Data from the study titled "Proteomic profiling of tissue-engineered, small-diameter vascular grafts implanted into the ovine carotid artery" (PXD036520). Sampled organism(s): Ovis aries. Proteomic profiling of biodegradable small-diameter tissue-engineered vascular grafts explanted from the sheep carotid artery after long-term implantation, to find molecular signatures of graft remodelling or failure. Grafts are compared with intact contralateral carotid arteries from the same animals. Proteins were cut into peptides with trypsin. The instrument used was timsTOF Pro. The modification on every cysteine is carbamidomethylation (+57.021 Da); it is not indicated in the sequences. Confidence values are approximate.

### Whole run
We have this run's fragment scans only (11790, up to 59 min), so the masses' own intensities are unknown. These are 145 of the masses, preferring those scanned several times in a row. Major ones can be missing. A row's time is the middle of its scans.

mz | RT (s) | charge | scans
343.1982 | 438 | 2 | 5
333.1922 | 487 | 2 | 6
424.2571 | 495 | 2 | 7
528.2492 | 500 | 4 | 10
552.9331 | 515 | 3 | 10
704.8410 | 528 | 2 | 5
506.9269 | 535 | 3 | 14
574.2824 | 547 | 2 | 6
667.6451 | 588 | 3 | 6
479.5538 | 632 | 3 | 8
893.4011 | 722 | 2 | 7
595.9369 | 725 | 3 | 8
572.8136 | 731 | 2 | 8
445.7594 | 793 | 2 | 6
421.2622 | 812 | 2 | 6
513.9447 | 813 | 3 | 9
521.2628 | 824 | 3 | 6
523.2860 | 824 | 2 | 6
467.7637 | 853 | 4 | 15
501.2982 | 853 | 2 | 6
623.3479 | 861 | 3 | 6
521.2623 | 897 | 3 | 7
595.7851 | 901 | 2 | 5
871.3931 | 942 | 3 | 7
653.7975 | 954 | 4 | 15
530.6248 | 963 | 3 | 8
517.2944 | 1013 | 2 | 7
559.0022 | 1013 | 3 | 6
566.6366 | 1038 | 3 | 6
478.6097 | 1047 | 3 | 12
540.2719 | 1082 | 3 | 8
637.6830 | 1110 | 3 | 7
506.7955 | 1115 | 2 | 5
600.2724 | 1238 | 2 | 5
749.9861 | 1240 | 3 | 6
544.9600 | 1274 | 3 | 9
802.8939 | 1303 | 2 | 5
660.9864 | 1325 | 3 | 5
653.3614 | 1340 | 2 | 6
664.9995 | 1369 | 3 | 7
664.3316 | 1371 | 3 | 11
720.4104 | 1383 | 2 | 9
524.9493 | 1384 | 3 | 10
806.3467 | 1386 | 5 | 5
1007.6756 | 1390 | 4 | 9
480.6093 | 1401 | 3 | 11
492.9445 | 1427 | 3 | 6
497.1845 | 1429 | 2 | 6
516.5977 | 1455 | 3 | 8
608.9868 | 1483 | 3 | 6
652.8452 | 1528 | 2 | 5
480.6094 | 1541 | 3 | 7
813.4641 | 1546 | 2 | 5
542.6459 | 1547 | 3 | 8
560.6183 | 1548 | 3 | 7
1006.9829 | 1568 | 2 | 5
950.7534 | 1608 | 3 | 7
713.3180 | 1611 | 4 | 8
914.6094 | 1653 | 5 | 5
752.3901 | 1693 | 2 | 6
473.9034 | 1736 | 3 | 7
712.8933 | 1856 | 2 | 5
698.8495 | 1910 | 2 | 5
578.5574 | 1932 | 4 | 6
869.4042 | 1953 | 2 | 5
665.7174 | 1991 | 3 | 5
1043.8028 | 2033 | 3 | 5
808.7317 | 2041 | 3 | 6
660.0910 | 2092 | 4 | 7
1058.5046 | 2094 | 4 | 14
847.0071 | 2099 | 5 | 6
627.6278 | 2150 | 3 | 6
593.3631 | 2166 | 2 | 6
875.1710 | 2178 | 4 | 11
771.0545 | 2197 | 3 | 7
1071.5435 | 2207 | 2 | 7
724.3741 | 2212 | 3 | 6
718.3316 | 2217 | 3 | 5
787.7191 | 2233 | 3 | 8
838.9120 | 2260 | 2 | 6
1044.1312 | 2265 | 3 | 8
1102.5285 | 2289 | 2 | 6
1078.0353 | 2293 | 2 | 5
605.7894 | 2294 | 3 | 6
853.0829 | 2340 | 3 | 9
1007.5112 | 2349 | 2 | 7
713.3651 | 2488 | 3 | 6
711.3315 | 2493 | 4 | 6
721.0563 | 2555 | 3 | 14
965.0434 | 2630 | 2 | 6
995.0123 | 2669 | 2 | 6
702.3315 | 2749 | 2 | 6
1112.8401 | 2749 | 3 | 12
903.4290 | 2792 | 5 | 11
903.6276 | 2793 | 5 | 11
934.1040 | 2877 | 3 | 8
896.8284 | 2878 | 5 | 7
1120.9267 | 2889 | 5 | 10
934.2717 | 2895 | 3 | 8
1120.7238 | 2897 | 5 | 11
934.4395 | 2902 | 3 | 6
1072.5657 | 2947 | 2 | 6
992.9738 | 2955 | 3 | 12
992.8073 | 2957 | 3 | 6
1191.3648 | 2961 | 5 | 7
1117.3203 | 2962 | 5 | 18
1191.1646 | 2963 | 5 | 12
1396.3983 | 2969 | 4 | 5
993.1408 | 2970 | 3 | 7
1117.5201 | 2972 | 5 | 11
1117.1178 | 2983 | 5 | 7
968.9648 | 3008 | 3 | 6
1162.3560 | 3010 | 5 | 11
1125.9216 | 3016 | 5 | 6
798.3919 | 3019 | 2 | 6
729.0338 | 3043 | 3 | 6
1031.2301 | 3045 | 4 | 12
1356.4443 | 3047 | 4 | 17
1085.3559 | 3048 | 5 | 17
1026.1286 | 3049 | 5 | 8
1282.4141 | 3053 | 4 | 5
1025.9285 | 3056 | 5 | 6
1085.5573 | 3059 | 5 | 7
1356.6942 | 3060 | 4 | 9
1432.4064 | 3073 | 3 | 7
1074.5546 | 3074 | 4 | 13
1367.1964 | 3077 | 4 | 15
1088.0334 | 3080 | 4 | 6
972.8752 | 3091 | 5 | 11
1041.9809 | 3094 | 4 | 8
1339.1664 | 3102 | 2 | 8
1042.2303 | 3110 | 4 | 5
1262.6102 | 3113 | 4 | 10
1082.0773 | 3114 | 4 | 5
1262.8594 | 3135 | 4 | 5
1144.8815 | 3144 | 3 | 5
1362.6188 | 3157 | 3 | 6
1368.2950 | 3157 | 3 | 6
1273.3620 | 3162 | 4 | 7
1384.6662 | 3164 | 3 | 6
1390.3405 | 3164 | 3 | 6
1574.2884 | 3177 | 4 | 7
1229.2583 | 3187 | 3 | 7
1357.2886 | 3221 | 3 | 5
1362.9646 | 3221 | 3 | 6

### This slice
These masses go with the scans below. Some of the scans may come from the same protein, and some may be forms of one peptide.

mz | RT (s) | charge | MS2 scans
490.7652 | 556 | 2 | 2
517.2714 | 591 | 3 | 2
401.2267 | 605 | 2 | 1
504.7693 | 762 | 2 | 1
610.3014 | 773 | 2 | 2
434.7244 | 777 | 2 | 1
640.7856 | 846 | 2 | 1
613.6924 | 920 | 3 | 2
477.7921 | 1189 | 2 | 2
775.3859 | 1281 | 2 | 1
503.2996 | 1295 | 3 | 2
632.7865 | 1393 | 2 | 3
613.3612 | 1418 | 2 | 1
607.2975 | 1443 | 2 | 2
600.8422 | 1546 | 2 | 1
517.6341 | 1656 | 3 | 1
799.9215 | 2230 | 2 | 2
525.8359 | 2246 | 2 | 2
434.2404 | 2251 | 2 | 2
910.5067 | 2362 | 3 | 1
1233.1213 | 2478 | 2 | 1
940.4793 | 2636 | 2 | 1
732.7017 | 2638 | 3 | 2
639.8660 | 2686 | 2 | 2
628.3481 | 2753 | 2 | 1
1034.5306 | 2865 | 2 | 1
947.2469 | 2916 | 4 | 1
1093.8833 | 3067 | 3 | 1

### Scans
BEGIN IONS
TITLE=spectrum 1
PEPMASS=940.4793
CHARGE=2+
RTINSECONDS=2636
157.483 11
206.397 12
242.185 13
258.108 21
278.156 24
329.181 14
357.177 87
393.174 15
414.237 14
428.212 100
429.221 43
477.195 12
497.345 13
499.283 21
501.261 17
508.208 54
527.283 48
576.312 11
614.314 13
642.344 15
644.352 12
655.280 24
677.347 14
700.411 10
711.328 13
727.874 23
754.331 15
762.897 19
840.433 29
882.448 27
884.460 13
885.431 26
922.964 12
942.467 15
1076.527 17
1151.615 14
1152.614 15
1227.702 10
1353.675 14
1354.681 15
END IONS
Fragment assignments:
m/z 677.347: y6
Top hit: ELPEYAVKLCDNLSTK - 30%; alternatively another sequence or form - 70%

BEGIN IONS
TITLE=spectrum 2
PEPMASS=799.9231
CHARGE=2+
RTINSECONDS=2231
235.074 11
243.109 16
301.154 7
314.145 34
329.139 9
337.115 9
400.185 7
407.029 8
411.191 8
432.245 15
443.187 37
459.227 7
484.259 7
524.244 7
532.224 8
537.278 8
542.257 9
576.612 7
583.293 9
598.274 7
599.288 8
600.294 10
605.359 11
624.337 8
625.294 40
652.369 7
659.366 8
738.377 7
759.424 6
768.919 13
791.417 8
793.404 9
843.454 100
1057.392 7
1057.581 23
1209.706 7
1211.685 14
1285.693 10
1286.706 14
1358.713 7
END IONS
Fragment assignments:
m/z 432.245: y4
m/z 659.366: y6 +VQ
m/z 843.454: y8 +PS
m/z 1057.581: y10 +TL
m/z 1285.693: y12 +EV
m/z 243.109: b2 +[Carbamyl]-AQ
m/z 314.145: b3 +A
m/z 443.187: b4 +E
m/z 542.257: b5 +V
m/z 524.244: b5-H2O
m/z 625.294: b6-H2O
m/z 738.377: b7-H2O
m/z 791.417: p-NH3++
m/z 1286.706: y12 isotope
Top hit: [Carbamyl]-AQAEVTLPSVQADVK - 90%

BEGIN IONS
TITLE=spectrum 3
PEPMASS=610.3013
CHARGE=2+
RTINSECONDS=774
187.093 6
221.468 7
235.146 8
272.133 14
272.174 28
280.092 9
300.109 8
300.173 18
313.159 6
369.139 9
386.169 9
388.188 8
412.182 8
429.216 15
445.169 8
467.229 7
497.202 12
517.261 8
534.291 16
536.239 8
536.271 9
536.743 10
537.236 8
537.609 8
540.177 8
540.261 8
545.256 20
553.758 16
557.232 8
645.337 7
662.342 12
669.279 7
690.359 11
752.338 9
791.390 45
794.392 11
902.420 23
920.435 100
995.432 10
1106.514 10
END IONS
Fragment assignments:
m/z 534.291: y5
m/z 662.342: y6 +Q
m/z 791.390: y7 +E
m/z 920.435: y8 +E
m/z 1106.514: y9 +W
m/z 553.758: y9++
m/z 300.173: b2 +LW
m/z 429.216: b3 +E
m/z 517.261: y5-NH3
m/z 902.420: y8-H2O
m/z 545.256: y9-NH3++
m/z 669.279: b5-NH3
m/z 272.174: a2
m/z 386.169: internal EQQ
Top hit: LWEEQQATSK - 99%

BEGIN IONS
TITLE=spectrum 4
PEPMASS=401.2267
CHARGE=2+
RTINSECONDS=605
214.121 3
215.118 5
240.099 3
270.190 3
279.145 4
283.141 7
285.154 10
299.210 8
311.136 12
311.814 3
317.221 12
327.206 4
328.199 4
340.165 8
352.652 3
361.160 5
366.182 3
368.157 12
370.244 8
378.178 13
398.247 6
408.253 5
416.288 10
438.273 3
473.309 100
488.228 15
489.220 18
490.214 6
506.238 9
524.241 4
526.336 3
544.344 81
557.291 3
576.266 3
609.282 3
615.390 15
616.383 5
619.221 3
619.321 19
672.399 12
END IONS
Fragment assignments:
m/z 317.221: y3 +GIK
m/z 416.288: y4 +V
m/z 473.309: y5 +G
m/z 544.344: y6 +A
m/z 615.390: y7 +A
m/z 672.399: y8 +G
m/z 299.210: y3-H2O
m/z 240.099: b3-H2O
m/z 311.136: b4-H2O
m/z 368.157: b5-H2O
m/z 524.241: b7-H2O
m/z 214.121: internal GVG
m/z 285.154: internal AGVG
m/z 327.206: internal GVGI
Top hit: EGAAGVGIK - 99%

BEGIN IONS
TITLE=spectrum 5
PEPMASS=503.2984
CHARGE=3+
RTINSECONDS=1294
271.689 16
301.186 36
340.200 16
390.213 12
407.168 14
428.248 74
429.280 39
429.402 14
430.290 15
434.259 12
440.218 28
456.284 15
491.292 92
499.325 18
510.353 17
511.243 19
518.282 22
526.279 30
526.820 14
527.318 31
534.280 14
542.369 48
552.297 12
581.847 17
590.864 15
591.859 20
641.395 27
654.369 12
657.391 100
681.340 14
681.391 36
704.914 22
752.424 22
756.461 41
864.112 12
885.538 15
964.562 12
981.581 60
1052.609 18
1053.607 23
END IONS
Fragment assignments:
m/z 301.186: y3 +GPK
m/z 429.280: y4 +K
m/z 542.369: y5 +I
m/z 271.689: y5++
m/z 657.391: y6 +D
m/z 756.461: y7 +V
m/z 981.581: y9 +PQ
m/z 491.292: y9++
m/z 1052.609: y10 +A
m/z 590.864: y11++ +K
m/z 704.914: y13++ +DI
m/z 456.284: b4
m/z 527.318: b5 +A
m/z 752.424: b7 +PQ
m/z 681.391: b13++
m/z 964.562: y9-NH3
m/z 581.847: y11-H2O++
m/z 499.325: a5
m/z 428.248: internal DIKA
m/z 1053.607: y10 isotope
Top hit: VDIKAPQVDIKGPK - 99%

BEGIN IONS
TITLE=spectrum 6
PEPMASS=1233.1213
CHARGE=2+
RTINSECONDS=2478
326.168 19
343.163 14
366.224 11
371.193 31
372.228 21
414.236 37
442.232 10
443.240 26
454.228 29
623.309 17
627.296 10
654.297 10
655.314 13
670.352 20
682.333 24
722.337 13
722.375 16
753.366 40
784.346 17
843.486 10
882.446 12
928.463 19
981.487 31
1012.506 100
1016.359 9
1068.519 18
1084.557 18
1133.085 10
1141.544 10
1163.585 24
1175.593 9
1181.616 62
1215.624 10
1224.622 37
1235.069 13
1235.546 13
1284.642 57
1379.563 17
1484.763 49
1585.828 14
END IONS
Fragment assignments:
m/z 372.228: y4
m/z 1284.642: y13
m/z 1484.763: y15 +SL
m/z 1012.506: y20++
m/z 1133.085: y23++ +VAA
m/z 371.193: b4
m/z 442.232: b5 +A
m/z 654.297: b7 +PD
m/z 753.366: b8 +V
m/z 981.487: b10 +EV
m/z 1068.519: b11 +S
m/z 1181.616: b12 +L
m/z 1163.585: b12-H2O
m/z 414.236: a5
m/z 1224.622: p-NH3++
m/z 627.296: internal PDVEVS
Top hit: AEVAAPDVEVSLPSVEVDSQAPGAK - 90%

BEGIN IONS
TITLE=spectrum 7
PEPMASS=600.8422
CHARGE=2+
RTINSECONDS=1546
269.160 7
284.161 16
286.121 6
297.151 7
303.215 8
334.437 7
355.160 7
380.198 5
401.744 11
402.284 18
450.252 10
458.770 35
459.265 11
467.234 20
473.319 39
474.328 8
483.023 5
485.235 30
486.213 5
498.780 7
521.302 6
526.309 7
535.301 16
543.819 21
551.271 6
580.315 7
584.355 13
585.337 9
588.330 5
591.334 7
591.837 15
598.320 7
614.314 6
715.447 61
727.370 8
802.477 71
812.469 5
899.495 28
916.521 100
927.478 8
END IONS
Fragment assignments:
m/z 303.215: y2 +KR
m/z 402.284: y3 +V
m/z 473.319: y4 +A
m/z 715.447: y6 +LE
m/z 802.477: y7 +S
m/z 401.744: y7++
m/z 916.521: y8 +N
m/z 458.770: y8++
m/z 543.819: y10++ +GL
m/z 584.355: y5-H2O
m/z 585.337: y5-NH3
m/z 899.495: y8-NH3
m/z 450.252: y8-NH3++
m/z 535.301: y10-NH3++
m/z 591.837: p-H2O++
Top hit: [Carbamyl]-AGLNSLEAVKR - 90%

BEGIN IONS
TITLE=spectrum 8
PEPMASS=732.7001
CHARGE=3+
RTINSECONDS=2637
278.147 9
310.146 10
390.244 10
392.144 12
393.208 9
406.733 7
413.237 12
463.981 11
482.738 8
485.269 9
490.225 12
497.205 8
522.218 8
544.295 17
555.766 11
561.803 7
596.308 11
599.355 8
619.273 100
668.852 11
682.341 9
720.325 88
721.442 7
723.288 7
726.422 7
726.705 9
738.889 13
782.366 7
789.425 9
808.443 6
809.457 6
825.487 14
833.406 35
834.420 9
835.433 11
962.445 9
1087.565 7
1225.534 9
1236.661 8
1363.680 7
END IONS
Fragment assignments:
m/z 522.218: y4
m/z 619.273: y5 +P
m/z 310.146: y5++
m/z 720.325: y6 +T
m/z 833.406: y7 +L
m/z 962.445: y8 +E
m/z 485.269: b4
m/z 726.422: b6 +IQ
m/z 825.487: b7 +V
m/z 413.237: b7++
m/z 1087.565: b9 +FD
m/z 544.295: b9++
m/z 1363.680: b11 +FE
m/z 682.341: b11++
m/z 738.889: b12++ +L
m/z 789.425: b13++ +T
m/z 808.443: b7-NH3
m/z 726.705: p-H2O+++
m/z 392.144: internal DFE
m/z 490.225: internal QVFD
Top hit: IKENIQVFDFELTPEDMK - 99%

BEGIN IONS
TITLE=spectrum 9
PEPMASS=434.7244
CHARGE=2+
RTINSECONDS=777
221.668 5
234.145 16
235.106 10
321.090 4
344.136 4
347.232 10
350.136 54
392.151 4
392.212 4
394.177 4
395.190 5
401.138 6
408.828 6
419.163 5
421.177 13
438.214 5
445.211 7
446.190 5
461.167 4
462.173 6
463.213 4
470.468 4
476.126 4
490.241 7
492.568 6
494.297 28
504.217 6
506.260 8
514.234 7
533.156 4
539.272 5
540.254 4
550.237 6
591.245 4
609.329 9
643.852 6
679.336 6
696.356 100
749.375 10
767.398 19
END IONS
Fragment assignments:
m/z 234.145: y2 +SK
m/z 347.232: y3 +I
m/z 494.297: y4 +F
m/z 609.329: y5 +D
m/z 696.356: y6 +S
m/z 767.398: y7 +A
m/z 679.336: y6-NH3
m/z 749.375: y7-H2O
m/z 504.217: b5-H2O
m/z 350.136: internal SDF
Top hit: TASDFISK - 99%

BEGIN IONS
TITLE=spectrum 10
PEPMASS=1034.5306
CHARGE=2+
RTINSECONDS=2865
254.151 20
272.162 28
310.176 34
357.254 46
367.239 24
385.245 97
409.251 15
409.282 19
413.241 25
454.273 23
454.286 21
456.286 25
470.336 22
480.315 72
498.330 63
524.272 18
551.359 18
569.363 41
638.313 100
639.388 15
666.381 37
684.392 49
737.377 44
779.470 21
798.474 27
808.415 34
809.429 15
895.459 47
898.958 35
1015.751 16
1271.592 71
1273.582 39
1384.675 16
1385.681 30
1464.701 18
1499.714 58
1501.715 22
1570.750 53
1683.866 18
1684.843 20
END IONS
Fragment assignments:
m/z 310.176: y2 +YK
m/z 409.251: y3 +V
m/z 524.272: y4 +D
m/z 638.313: y5 +N
m/z 737.377: y6 +V
m/z 808.415: y7 +A
m/z 895.459: y8 +S
m/z 1271.592: y11 +NDF
m/z 1384.675: y12 +I
m/z 1499.714: y13 +D
m/z 1570.750: y14 +A
m/z 898.958: y16++ +LL
m/z 272.162: b3 +ATV
m/z 385.245: b4 +L
m/z 498.330: b5 +L
m/z 569.363: b6 +A
m/z 684.392: b7 +D
m/z 254.151: b3-H2O
m/z 367.239: b4-H2O
m/z 480.315: b5-H2O
m/z 551.359: b6-H2O
m/z 666.381: b7-H2O
m/z 779.470: b8-H2O
m/z 470.336: a5
m/z 413.241: internal LLAD
Top hit: ATVLLADINDFSAVNDVYK - 99%

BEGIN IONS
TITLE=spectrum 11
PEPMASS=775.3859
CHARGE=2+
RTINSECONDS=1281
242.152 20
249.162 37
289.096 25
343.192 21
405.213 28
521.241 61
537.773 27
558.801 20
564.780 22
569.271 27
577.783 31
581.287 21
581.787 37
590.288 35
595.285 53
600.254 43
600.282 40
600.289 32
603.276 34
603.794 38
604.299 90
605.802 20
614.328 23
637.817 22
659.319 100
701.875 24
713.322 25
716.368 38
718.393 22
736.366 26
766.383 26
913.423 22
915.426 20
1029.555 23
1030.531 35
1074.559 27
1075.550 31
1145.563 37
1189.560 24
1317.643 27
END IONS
Fragment assignments:
m/z 521.241: y4
m/z 1145.563: y10
m/z 405.213: b3 +LYQ
m/z 590.288: b5 +GQ
m/z 718.393: b6 +K
m/z 1029.555: b9 +PDV
m/z 1189.560: b10 +C
m/z 595.285: b10++
m/z 1317.643: b11 +Q
m/z 659.319: b11++
m/z 343.192: y3-H2O
m/z 603.276: y5-NH3
m/z 564.780: y10-NH3++
m/z 249.162: a2
m/z 766.383: p-H2O++
m/z 242.152: internal QL
m/z 289.096: internal CQ
Top hit: LYQGQKPDVCQLT - 99%

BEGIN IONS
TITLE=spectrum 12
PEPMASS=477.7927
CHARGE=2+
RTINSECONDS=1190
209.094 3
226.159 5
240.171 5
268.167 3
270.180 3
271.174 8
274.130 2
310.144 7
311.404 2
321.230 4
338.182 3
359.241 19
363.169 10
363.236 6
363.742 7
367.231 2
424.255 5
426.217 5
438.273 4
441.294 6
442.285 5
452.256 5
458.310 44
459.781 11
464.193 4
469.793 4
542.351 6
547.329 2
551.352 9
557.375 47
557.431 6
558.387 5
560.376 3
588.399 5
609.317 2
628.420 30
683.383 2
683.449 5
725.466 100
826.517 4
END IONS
Fragment assignments:
m/z 359.241: y3 +ALR
m/z 458.310: y4 +V
m/z 557.375: y5 +V
m/z 628.420: y6 +A
m/z 725.466: y7 +P
m/z 363.236: y7++
m/z 826.517: y8 +T
m/z 271.174: y2-NH3
m/z 310.144: b3-NH3
m/z 268.167: internal PAV
m/z 270.180: internal AVV
m/z 438.273: internal PAVVA
Top hit: QTPAVVALR - 98%

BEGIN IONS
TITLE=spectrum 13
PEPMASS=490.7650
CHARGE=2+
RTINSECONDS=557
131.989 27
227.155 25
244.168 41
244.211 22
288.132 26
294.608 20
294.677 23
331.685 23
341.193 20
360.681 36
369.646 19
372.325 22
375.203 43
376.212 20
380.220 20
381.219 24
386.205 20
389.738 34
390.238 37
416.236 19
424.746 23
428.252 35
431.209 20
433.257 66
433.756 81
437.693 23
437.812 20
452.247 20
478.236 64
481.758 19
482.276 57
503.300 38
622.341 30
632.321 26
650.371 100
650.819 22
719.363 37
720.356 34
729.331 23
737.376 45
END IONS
Fragment assignments:
m/z 244.168: y2 +PK
m/z 375.203: y3 +M
m/z 503.300: y4 +K
m/z 650.371: y5 +F
m/z 389.738: y6++ +K
m/z 433.257: y7++ +S
m/z 478.236: b4
m/z 737.376: b6 +KM
m/z 381.219: y6-NH3++
m/z 424.746: y7-NH3++
m/z 719.363: b6-H2O
m/z 720.356: b6-NH3
m/z 360.681: b6-NH3++
m/z 481.758: p-H2O++
Top hit: DSKFKMPK - 99%

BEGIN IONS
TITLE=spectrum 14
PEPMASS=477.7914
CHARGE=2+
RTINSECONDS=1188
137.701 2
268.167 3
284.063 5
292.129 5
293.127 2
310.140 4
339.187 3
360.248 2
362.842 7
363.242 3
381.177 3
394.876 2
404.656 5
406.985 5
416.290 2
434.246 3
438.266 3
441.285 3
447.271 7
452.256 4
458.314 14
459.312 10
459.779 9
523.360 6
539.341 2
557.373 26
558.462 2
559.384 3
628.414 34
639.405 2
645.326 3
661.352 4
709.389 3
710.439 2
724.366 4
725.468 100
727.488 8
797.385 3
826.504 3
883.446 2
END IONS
Same precursor as scan 12 and at about the same time. Shared peaks include scan 12's y4, y5, y6, y7, y7++ and y8.
Fragment assignments:
m/z 458.314: y4
m/z 557.373: y5 +V
m/z 628.414: y6 +A
m/z 725.468: y7 +P
m/z 363.242: y7++
m/z 826.504: y8 +T
m/z 441.285: y4-NH3
m/z 310.140: b3-NH3
m/z 381.177: b4-NH3
m/z 268.167: internal PAV
Top hit: QTPAVVALR - 99%

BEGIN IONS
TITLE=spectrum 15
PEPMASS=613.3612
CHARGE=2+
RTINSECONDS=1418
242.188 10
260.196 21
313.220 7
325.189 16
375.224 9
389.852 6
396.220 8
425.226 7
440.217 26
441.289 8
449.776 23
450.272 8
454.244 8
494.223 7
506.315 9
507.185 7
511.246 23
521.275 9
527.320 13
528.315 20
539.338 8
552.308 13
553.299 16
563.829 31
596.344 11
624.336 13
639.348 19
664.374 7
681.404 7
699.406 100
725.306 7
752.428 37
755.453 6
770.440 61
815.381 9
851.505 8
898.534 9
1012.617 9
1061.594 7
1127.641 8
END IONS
Compared with scan 5, the neutral mass is about 282.17 Da lighter. Recurring here: scan 5's b5 and b7. Moved by the same mass, divided by the ion's charge: that scan's y5 to 260.196 (y2 here), y6 to 375.224 (y3 here), y9 to 699.406 (y6 here), y10 to 770.440 (y7 here), y11++ to 449.776 (y8++ here).
Fragment assignments:
m/z 260.196: y2 +IK
m/z 375.224: y3 +D
m/z 699.406: y6 +PQV
m/z 770.440: y7 +A
m/z 898.534: y8 +K
m/z 449.776: y8++
m/z 506.315: y9++ +I
m/z 563.829: y10++ +D
m/z 527.320: b5
m/z 752.428: b7 +PQ
m/z 851.505: b8 +V
m/z 242.188: y2-H2O
m/z 681.404: y6-H2O
m/z 1061.594: b10-H2O
m/z 325.189: internal PQV
m/z 440.217: internal PQVD
m/z 553.299: internal PQVDI
Top hit: VDIKAPQVDIK - 99%

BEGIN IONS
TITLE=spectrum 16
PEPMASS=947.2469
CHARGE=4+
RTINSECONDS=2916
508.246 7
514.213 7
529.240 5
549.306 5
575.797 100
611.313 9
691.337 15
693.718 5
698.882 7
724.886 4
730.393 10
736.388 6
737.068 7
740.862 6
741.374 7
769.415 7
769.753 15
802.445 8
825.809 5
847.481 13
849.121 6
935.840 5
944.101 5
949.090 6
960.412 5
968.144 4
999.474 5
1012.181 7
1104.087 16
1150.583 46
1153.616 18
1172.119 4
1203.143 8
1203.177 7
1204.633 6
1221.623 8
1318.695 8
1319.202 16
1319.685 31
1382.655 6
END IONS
Fragment assignments:
m/z 508.246: y4
m/z 1150.583: y10
m/z 575.797: y10++
m/z 1221.623: y11 +A
m/z 611.313: y11++
m/z 691.337: y12++ +C
m/z 740.862: y13++ +V
m/z 769.415: b7
m/z 549.306: b10++ +INT
m/z 847.481: b16++
m/z 1104.087: b21++
m/z 736.388: b21+++
m/z 1153.616: b22++ +V
m/z 1203.143: b23++ +V
m/z 802.445: b23+++
m/z 1318.695: b25++ +CA
m/z 1204.633: b34+++
m/z 724.886: b14-H2O++
m/z 514.213: internal PADTE
m/z 1319.202: b25++ isotope
Top hit: KNNLGELINTLNAAKVPADTEVVCAPPTAYIDFAR - 90%

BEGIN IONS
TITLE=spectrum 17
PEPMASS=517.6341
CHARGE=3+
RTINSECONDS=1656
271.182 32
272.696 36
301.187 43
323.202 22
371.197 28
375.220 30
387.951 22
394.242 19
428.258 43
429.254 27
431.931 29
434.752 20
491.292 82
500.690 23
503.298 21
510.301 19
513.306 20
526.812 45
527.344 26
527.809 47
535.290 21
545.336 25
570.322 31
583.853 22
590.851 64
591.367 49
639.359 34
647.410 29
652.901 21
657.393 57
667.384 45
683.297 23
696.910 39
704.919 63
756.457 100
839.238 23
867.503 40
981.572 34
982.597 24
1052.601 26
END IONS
Compared with scan 5, the neutral mass is about 43.01 Da heavier. Shared peaks include scan 5's y3, y6, y7, y9, y9++, y10, y11++ and y13++. Shifted by that mass: that scan's b5 to 570.322.
Fragment assignments:
m/z 301.187: y3 +GPK
m/z 657.393: y6 +DIK
m/z 756.457: y7 +V
m/z 981.572: y9 +PQ
m/z 491.292: y9++
m/z 1052.601: y10 +A
m/z 526.812: y10++
m/z 590.851: y11++ +K
m/z 394.242: y11+++
m/z 647.410: y12++ +I
m/z 431.931: y12+++
m/z 704.919: y13++ +D
m/z 371.197: b3 +[Carbamyl]-VDI
m/z 570.322: b5 +KA
m/z 667.384: b6 +P
m/z 867.503: y8-NH3
Top hit: [Carbamyl]-VDIKAPQVDIKGPK - 80%; alternatively another sequence or form - 20%

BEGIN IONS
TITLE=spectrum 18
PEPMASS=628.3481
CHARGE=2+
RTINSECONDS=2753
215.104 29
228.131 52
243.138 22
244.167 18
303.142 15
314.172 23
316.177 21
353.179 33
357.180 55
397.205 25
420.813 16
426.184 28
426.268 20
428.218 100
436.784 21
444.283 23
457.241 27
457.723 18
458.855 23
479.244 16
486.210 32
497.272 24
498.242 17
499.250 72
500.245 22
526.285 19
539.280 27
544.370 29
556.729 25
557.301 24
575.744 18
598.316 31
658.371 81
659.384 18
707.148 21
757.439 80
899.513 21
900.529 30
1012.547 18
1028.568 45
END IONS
Fragment assignments:
m/z 244.167: y2 +PK
m/z 444.283: y4 +SL
m/z 658.371: y6 +DV
m/z 757.439: y7 +V
m/z 899.513: y9 +AA
m/z 1028.568: y10 +E
m/z 228.131: b2 +[Carbamyl]-AI
m/z 357.180: b3 +E
m/z 428.218: b4 +A
m/z 499.250: b5 +A
m/z 598.316: b6 +V
m/z 1012.547: b10
m/z 426.268: y4-H2O
m/z 215.104: internal VD
m/z 314.172: internal IEA
Top hit: [Carbamyl]-AIEAAVDVSLPK - 90%

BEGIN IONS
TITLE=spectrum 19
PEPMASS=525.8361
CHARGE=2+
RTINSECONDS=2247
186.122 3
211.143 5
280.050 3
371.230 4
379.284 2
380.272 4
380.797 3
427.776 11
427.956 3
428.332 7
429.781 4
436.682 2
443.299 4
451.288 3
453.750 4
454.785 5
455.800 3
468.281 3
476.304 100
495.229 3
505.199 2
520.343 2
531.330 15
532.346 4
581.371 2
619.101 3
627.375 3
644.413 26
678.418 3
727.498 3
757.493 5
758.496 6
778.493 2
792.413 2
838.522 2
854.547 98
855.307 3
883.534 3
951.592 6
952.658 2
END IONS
Fragment assignments:
m/z 531.330: y5
m/z 644.413: y6 +I
m/z 757.493: y7 +L
m/z 854.547: y8 +P
m/z 427.776: y8++
m/z 951.592: y9 +P
m/z 476.304: y9++
m/z 520.343: b5
m/z 627.375: y6-NH3
m/z 211.143: internal PL
m/z 371.230: internal LISG
m/z 468.281: internal PLISG
Top hit: VPPLISGIVR - 99%

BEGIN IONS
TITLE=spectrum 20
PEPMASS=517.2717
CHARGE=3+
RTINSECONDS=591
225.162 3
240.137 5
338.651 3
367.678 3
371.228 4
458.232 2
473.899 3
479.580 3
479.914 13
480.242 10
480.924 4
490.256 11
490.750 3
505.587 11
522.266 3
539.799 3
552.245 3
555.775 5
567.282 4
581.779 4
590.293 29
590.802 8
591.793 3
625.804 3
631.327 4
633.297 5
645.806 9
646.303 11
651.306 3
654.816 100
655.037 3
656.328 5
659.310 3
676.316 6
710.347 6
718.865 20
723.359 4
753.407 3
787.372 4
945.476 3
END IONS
Fragment assignments:
m/z 522.266: y4
m/z 651.306: y5 +E
m/z 490.256: y8++ +TRA
m/z 590.293: y10++ +AE
m/z 654.816: y11++ +E
m/z 718.865: y12++ +K
m/z 479.580: y12+++
m/z 371.228: b3 +LKE
m/z 633.297: y5-H2O
m/z 581.779: y10-NH3++
m/z 645.806: y11-H2O++
m/z 646.303: y11-NH3++
m/z 710.347: y12-NH3++
m/z 225.162: b2-NH3
Top hit: LKEAETRAEFAER - 99%

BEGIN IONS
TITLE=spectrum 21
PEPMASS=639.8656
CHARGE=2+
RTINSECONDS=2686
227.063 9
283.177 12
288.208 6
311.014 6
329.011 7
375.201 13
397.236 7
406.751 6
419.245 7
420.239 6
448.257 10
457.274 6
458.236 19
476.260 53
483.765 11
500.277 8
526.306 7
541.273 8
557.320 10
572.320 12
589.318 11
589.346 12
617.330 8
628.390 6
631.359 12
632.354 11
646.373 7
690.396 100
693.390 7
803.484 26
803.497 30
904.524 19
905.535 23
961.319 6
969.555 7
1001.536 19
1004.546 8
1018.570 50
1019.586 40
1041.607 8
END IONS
Fragment assignments:
m/z 288.208: y2 +IR
m/z 419.245: y3 +M
m/z 690.396: y6 +TLG
m/z 803.484: y7 +L
m/z 904.524: y8 +T
m/z 1018.570: y9 +N
m/z 375.201: b3 +FLN
m/z 476.260: b4 +T
m/z 589.346: b5 +L
m/z 572.320: y5-NH3
m/z 1001.536: y9-NH3
m/z 557.320: y10-H2O++
m/z 458.236: b4-H2O
m/z 448.257: a4
m/z 631.359: p-NH3++
Top hit: FLNTLTLGMIR - 99%

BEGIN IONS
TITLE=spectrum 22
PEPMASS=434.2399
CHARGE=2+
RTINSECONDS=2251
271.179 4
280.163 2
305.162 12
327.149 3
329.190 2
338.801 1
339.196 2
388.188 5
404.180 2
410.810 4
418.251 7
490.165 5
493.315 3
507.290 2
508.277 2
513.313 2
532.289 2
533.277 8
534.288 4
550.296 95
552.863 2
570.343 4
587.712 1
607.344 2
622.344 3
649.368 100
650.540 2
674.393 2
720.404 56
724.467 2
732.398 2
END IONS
Fragment assignments:
m/z 550.296: y4
m/z 649.368: y5 +V
m/z 720.404: y6 +A
m/z 305.162: y2-NH3
m/z 418.251: y3-NH3
m/z 532.289: y4-H2O
m/z 533.277: y4-NH3
Top hit: FAVDLFR - 98%

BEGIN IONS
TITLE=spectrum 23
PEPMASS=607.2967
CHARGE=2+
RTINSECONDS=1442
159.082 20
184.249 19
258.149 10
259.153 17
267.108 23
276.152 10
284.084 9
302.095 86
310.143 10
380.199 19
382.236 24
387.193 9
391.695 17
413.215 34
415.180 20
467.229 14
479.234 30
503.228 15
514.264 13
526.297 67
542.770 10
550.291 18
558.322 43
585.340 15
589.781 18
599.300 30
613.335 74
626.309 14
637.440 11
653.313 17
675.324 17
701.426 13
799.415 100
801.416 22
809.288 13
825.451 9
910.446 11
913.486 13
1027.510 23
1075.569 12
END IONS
Fragment assignments:
m/z 276.152: y2 +EK
m/z 413.215: y3 +H
m/z 526.297: y4 +L
m/z 613.335: y5 +S
m/z 799.415: y6 +W
m/z 1027.510: y8 +DL
m/z 514.264: y8++
m/z 302.095: b3 +DAD
m/z 415.180: b4 +L
m/z 258.149: y2-H2O
m/z 391.695: y6-NH3++
m/z 284.084: b3-H2O
m/z 267.108: internal HE
Top hit: DADLWSLHEK - 99%

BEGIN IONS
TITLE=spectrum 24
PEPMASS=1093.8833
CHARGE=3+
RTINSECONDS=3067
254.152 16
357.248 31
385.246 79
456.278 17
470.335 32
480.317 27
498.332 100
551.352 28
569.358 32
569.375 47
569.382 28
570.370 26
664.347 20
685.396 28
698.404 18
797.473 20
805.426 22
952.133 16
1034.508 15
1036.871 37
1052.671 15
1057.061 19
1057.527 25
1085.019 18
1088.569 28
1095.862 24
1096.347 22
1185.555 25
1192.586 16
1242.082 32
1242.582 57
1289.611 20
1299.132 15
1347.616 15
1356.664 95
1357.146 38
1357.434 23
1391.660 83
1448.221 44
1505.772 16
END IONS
Against scan 10, the neutral mass is about 1211.58 Da heavier. Recurring here: that scan's b4, b5 and b6.
Fragment assignments:
m/z 664.347: y6
m/z 1242.082: y21++
m/z 1391.660: y24++ +ADI
m/z 1448.221: y25++ +L
m/z 385.246: b4
m/z 498.332: b5 +L
m/z 569.358: b6 +A
m/z 797.473: b8 +DI
m/z 1289.611: y22-H2O++
m/z 1347.616: y23-NH3++
m/z 254.152: b3-H2O
m/z 480.317: b5-H2O
m/z 551.352: b6-H2O
m/z 357.248: a4
m/z 470.335: a5
m/z 1242.582: y21++ isotope
Top hit: ATVLLADINDFSAVNDVYKQYFQSSFPAR - 60%; alternatively another sequence or form - 40%

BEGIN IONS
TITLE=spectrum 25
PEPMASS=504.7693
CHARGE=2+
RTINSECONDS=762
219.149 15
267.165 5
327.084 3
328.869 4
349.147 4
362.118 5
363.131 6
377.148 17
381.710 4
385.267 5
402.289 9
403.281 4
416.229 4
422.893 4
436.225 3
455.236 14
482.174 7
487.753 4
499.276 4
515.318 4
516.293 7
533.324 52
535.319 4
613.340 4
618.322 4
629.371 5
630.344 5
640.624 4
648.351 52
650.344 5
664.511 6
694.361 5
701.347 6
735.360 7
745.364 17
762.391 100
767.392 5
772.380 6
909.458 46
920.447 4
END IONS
Fragment assignments:
m/z 402.289: y3 +KVR
m/z 533.324: y4 +M
m/z 267.165: y4++
m/z 648.351: y5 +D
m/z 762.391: y6 +N
m/z 909.458: y7 +F
m/z 455.236: y7++
m/z 735.360: b6
m/z 516.293: y4-NH3
m/z 630.344: y5-H2O
m/z 745.364: y6-NH3
m/z 219.149: a2
m/z 377.148: internal FND
Top hit: VFNDMKVR - 99%

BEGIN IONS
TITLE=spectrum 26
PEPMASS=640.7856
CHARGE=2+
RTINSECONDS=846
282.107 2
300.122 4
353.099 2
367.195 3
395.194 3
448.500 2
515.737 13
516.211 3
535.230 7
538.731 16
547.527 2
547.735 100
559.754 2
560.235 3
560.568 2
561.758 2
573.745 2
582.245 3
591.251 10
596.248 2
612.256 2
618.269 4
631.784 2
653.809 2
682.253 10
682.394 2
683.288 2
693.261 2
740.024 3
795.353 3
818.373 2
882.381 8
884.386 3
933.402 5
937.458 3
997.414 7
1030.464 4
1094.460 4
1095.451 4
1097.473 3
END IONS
Fragment assignments:
m/z 535.230: y4
m/z 795.353: y6 +IM[Oxidation]
m/z 882.381: y7 +S
m/z 997.414: y8 +D
m/z 1094.460: y9 +P
m/z 547.735: y9++
m/z 591.251: y10++ +S
m/z 618.269: y5-CH4SO
m/z 1030.464: y9-CH4SO
m/z 515.737: y9-CH4SO++
m/z 538.731: y9-H2O++
m/z 582.245: y10-H2O++
m/z 631.784: p-H2O++
m/z 560.235: internal PDSIM[Oxidation]
Top hit: VSPDSIM[Oxidation]ECAR - 99%

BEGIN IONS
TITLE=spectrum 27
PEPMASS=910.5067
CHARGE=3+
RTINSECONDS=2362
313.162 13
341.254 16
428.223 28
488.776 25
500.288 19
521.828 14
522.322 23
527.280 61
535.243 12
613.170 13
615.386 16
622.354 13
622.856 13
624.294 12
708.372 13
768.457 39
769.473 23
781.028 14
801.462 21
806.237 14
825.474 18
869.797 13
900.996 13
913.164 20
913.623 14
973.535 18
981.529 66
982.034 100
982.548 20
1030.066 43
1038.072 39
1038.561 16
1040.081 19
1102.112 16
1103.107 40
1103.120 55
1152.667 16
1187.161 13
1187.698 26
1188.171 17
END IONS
Fragment assignments:
m/z 615.386: y7
m/z 801.462: y9 +EG
m/z 981.529: y20++
m/z 1038.072: y21++ +L
m/z 1102.112: y22++ +K
m/z 1187.161: y24++ +AV
m/z 527.280: b6
m/z 768.457: b8 +KL
m/z 900.996: b18++
m/z 488.776: b10-H2O++
m/z 622.354: b13-H2O++
m/z 622.856: b13-NH3++
m/z 341.254: internal VKL
m/z 982.034: y20++ isotope
Top hit: GAEVAVKLPEGPLPEAELKEGAAGVGIK - 90%

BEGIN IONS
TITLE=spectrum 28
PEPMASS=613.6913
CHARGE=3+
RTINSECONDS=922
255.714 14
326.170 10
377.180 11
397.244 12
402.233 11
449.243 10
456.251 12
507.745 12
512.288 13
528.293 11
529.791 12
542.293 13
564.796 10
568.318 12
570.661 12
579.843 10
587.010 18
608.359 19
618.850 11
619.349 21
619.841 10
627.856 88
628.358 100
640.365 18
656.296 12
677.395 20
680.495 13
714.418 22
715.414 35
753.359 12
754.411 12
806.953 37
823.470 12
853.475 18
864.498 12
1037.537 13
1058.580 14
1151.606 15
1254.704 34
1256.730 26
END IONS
Fragment assignments:
m/z 402.233: y4
m/z 714.418: y7 +PSK
m/z 1058.580: y10 +ESK
m/z 529.791: y10++
m/z 1254.704: y12 +PV
m/z 627.856: y12++
m/z 677.395: y13++ +V
m/z 806.953: y16++ +TSA
m/z 618.850: y12-H2O++
m/z 619.349: y12-NH3++
m/z 397.244: b4-H2O
m/z 326.170: internal PVE
m/z 628.358: y12++ isotope
Top hit: LLTSAVPVESKPSKPSAK - 90%

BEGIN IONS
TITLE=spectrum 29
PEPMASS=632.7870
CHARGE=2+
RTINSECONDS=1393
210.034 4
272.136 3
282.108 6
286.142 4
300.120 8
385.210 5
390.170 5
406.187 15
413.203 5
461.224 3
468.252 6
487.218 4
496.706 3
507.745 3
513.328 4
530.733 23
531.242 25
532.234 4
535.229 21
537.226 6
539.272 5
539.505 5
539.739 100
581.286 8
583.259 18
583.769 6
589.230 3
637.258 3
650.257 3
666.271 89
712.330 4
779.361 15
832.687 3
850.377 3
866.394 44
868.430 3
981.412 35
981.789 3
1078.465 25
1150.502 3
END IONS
Relative to scan 26, the neutral mass is about 16.00 Da lighter. Recurring here: that scan's y4. Shifted by that mass, divided by the ion's charge: that scan's y6 to 779.361, y7 to 866.394, y8 to 981.412, y9 to 1078.465, y9++ to 539.739.
Fragment assignments:
m/z 406.187: y3 +CAR
m/z 535.229: y4 +E
m/z 666.271: y5 +M
m/z 779.361: y6 +I
m/z 866.394: y7 +S
m/z 981.412: y8 +D
m/z 1078.465: y9 +P
m/z 539.739: y9++
m/z 583.259: y10++ +S
m/z 530.733: y9-H2O++
m/z 581.286: b6-H2O
m/z 712.330: b7-H2O
m/z 282.108: internal SPD-H2O
m/z 300.120: internal SPD
m/z 413.203: internal PDSI
Top hit: VSPDSIMECAR - 99%

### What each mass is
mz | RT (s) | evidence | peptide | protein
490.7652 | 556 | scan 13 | DSKFKMPK | PDZ domain-containing protein (A0A835ZS56)
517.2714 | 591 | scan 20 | LKEAETRAEFAER | Tropomyosin alpha-4 chain (A0A6P7E2M7)
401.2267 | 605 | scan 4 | EGAAGVGIK | PDZ domain-containing protein (A0A835ZS56)
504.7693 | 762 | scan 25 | VFNDMKVR | CFL1
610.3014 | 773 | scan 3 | LWEEQQATSK | PRKCSH
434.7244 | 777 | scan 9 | TASDFISK | GSN of Bos taurus, a contaminant
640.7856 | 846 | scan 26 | VSPDSIM[Oxidation]ECAR | Gamma-interferon-inducible lysosomal thiol reductase (A0A836D2L9)
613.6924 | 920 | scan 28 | LLTSAVPVESKPSKPSAK | Calpastatin (A0A836AGA6)
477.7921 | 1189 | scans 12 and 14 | QTPAVVALR | NADP-dependent oxidoreductase domain-containing protein (A0A835ZUJ2)
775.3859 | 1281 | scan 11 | LYQGQKPDVCQLT | Gamma-interferon-inducible lysosomal thiol reductase (A0A836D2L9)
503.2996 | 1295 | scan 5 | VDIKAPQVDIKGPK | PDZ domain-containing protein (A0A835ZS56)
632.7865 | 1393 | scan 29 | VSPDSIMECAR | Gamma-interferon-inducible lysosomal thiol reductase (A0A836D2L9)
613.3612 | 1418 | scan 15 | VDIKAPQVDIK | PDZ domain-containing protein (A0A835ZS56)
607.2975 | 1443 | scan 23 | DADLWSLHEK | SHMT1
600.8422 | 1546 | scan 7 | [Carbamyl]-AGLNSLEAVKR | Tropomyosin alpha-4 chain (A0A6P7E2M7)
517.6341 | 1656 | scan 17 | [Carbamyl]-VDIKAPQVDIKGPK (uncertain) | PDZ domain-containing protein (A0A835ZS56), if the peptide is right
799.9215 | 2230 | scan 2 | [Carbamyl]-AQAEVTLPSVQADVK | PDZ domain-containing protein (A0A835ZS56)
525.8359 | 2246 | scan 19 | VPPLISGIVR | Uncharacterized protein (A0AC11BCS5)
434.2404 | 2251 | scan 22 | FAVDLFR | SERPINB1
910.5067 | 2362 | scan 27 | GAEVAVKLPEGPLPEAELKEGAAGVGIK | PDZ domain-containing protein (A0A835ZS56)
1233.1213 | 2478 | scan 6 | AEVAAPDVEVSLPSVEVDSQAPGAK | PDZ domain-containing protein (A0A835ZS56)
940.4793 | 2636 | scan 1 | ELPEYAVKLCDNLSTK (only a guess) | -
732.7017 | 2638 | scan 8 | IKENIQVFDFELTPEDMK | NADP-dependent oxidoreductase domain-containing protein (A0A835ZUJ2)
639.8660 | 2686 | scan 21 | FLNTLTLGMIR | 3-hydroxyisobutyryl-CoA hydrolase (A0A6P3E146)
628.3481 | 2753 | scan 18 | [Carbamyl]-AIEAAVDVSLPK | PDZ domain-containing protein (A0A835ZS56)
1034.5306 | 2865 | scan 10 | ATVLLADINDFSAVNDVYK | RIDA
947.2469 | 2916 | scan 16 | KNNLGELINTLNAAKVPADTEVVCAPPTAYIDFAR | TPI1
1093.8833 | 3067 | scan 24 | ATVLLADINDFSAVNDVYKQYFQSSFPAR (uncertain) | RIDA, if the peptide is right

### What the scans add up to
- Scans 2, 4, 5, 6, 13, 15, 18 and 27: 8 peptides of PDZ domain-containing protein (JEQ12_008109, A0A835ZS56). These scans cover residues 605-631, 648-675, 691-704, 712-736 and 752-759 of its 4106 residues. Scan 17 may belong here too.
- Scans 7 and 20: 2 peptides of Tropomyosin alpha-4 chain (JEQ12_016129, A0A6P7E2M7). These scans cover residues 2-12 and 196-208 of its 248 residues.
- Scans 8, 12 and 14: 2 peptides of NADP-dependent oxidoreductase domain-containing protein (JEQ12_004306, A0A835ZUJ2). These scans cover residues 277-294 and 639-647 of its 712 residues.
- Scans 11, 26 and 29: 2 peptides of Gamma-interferon-inducible lysosomal thiol reductase (JEQ12_016073, A0A836D2L9). These scans cover residues 165-175 and 223-235 of its 245 residues.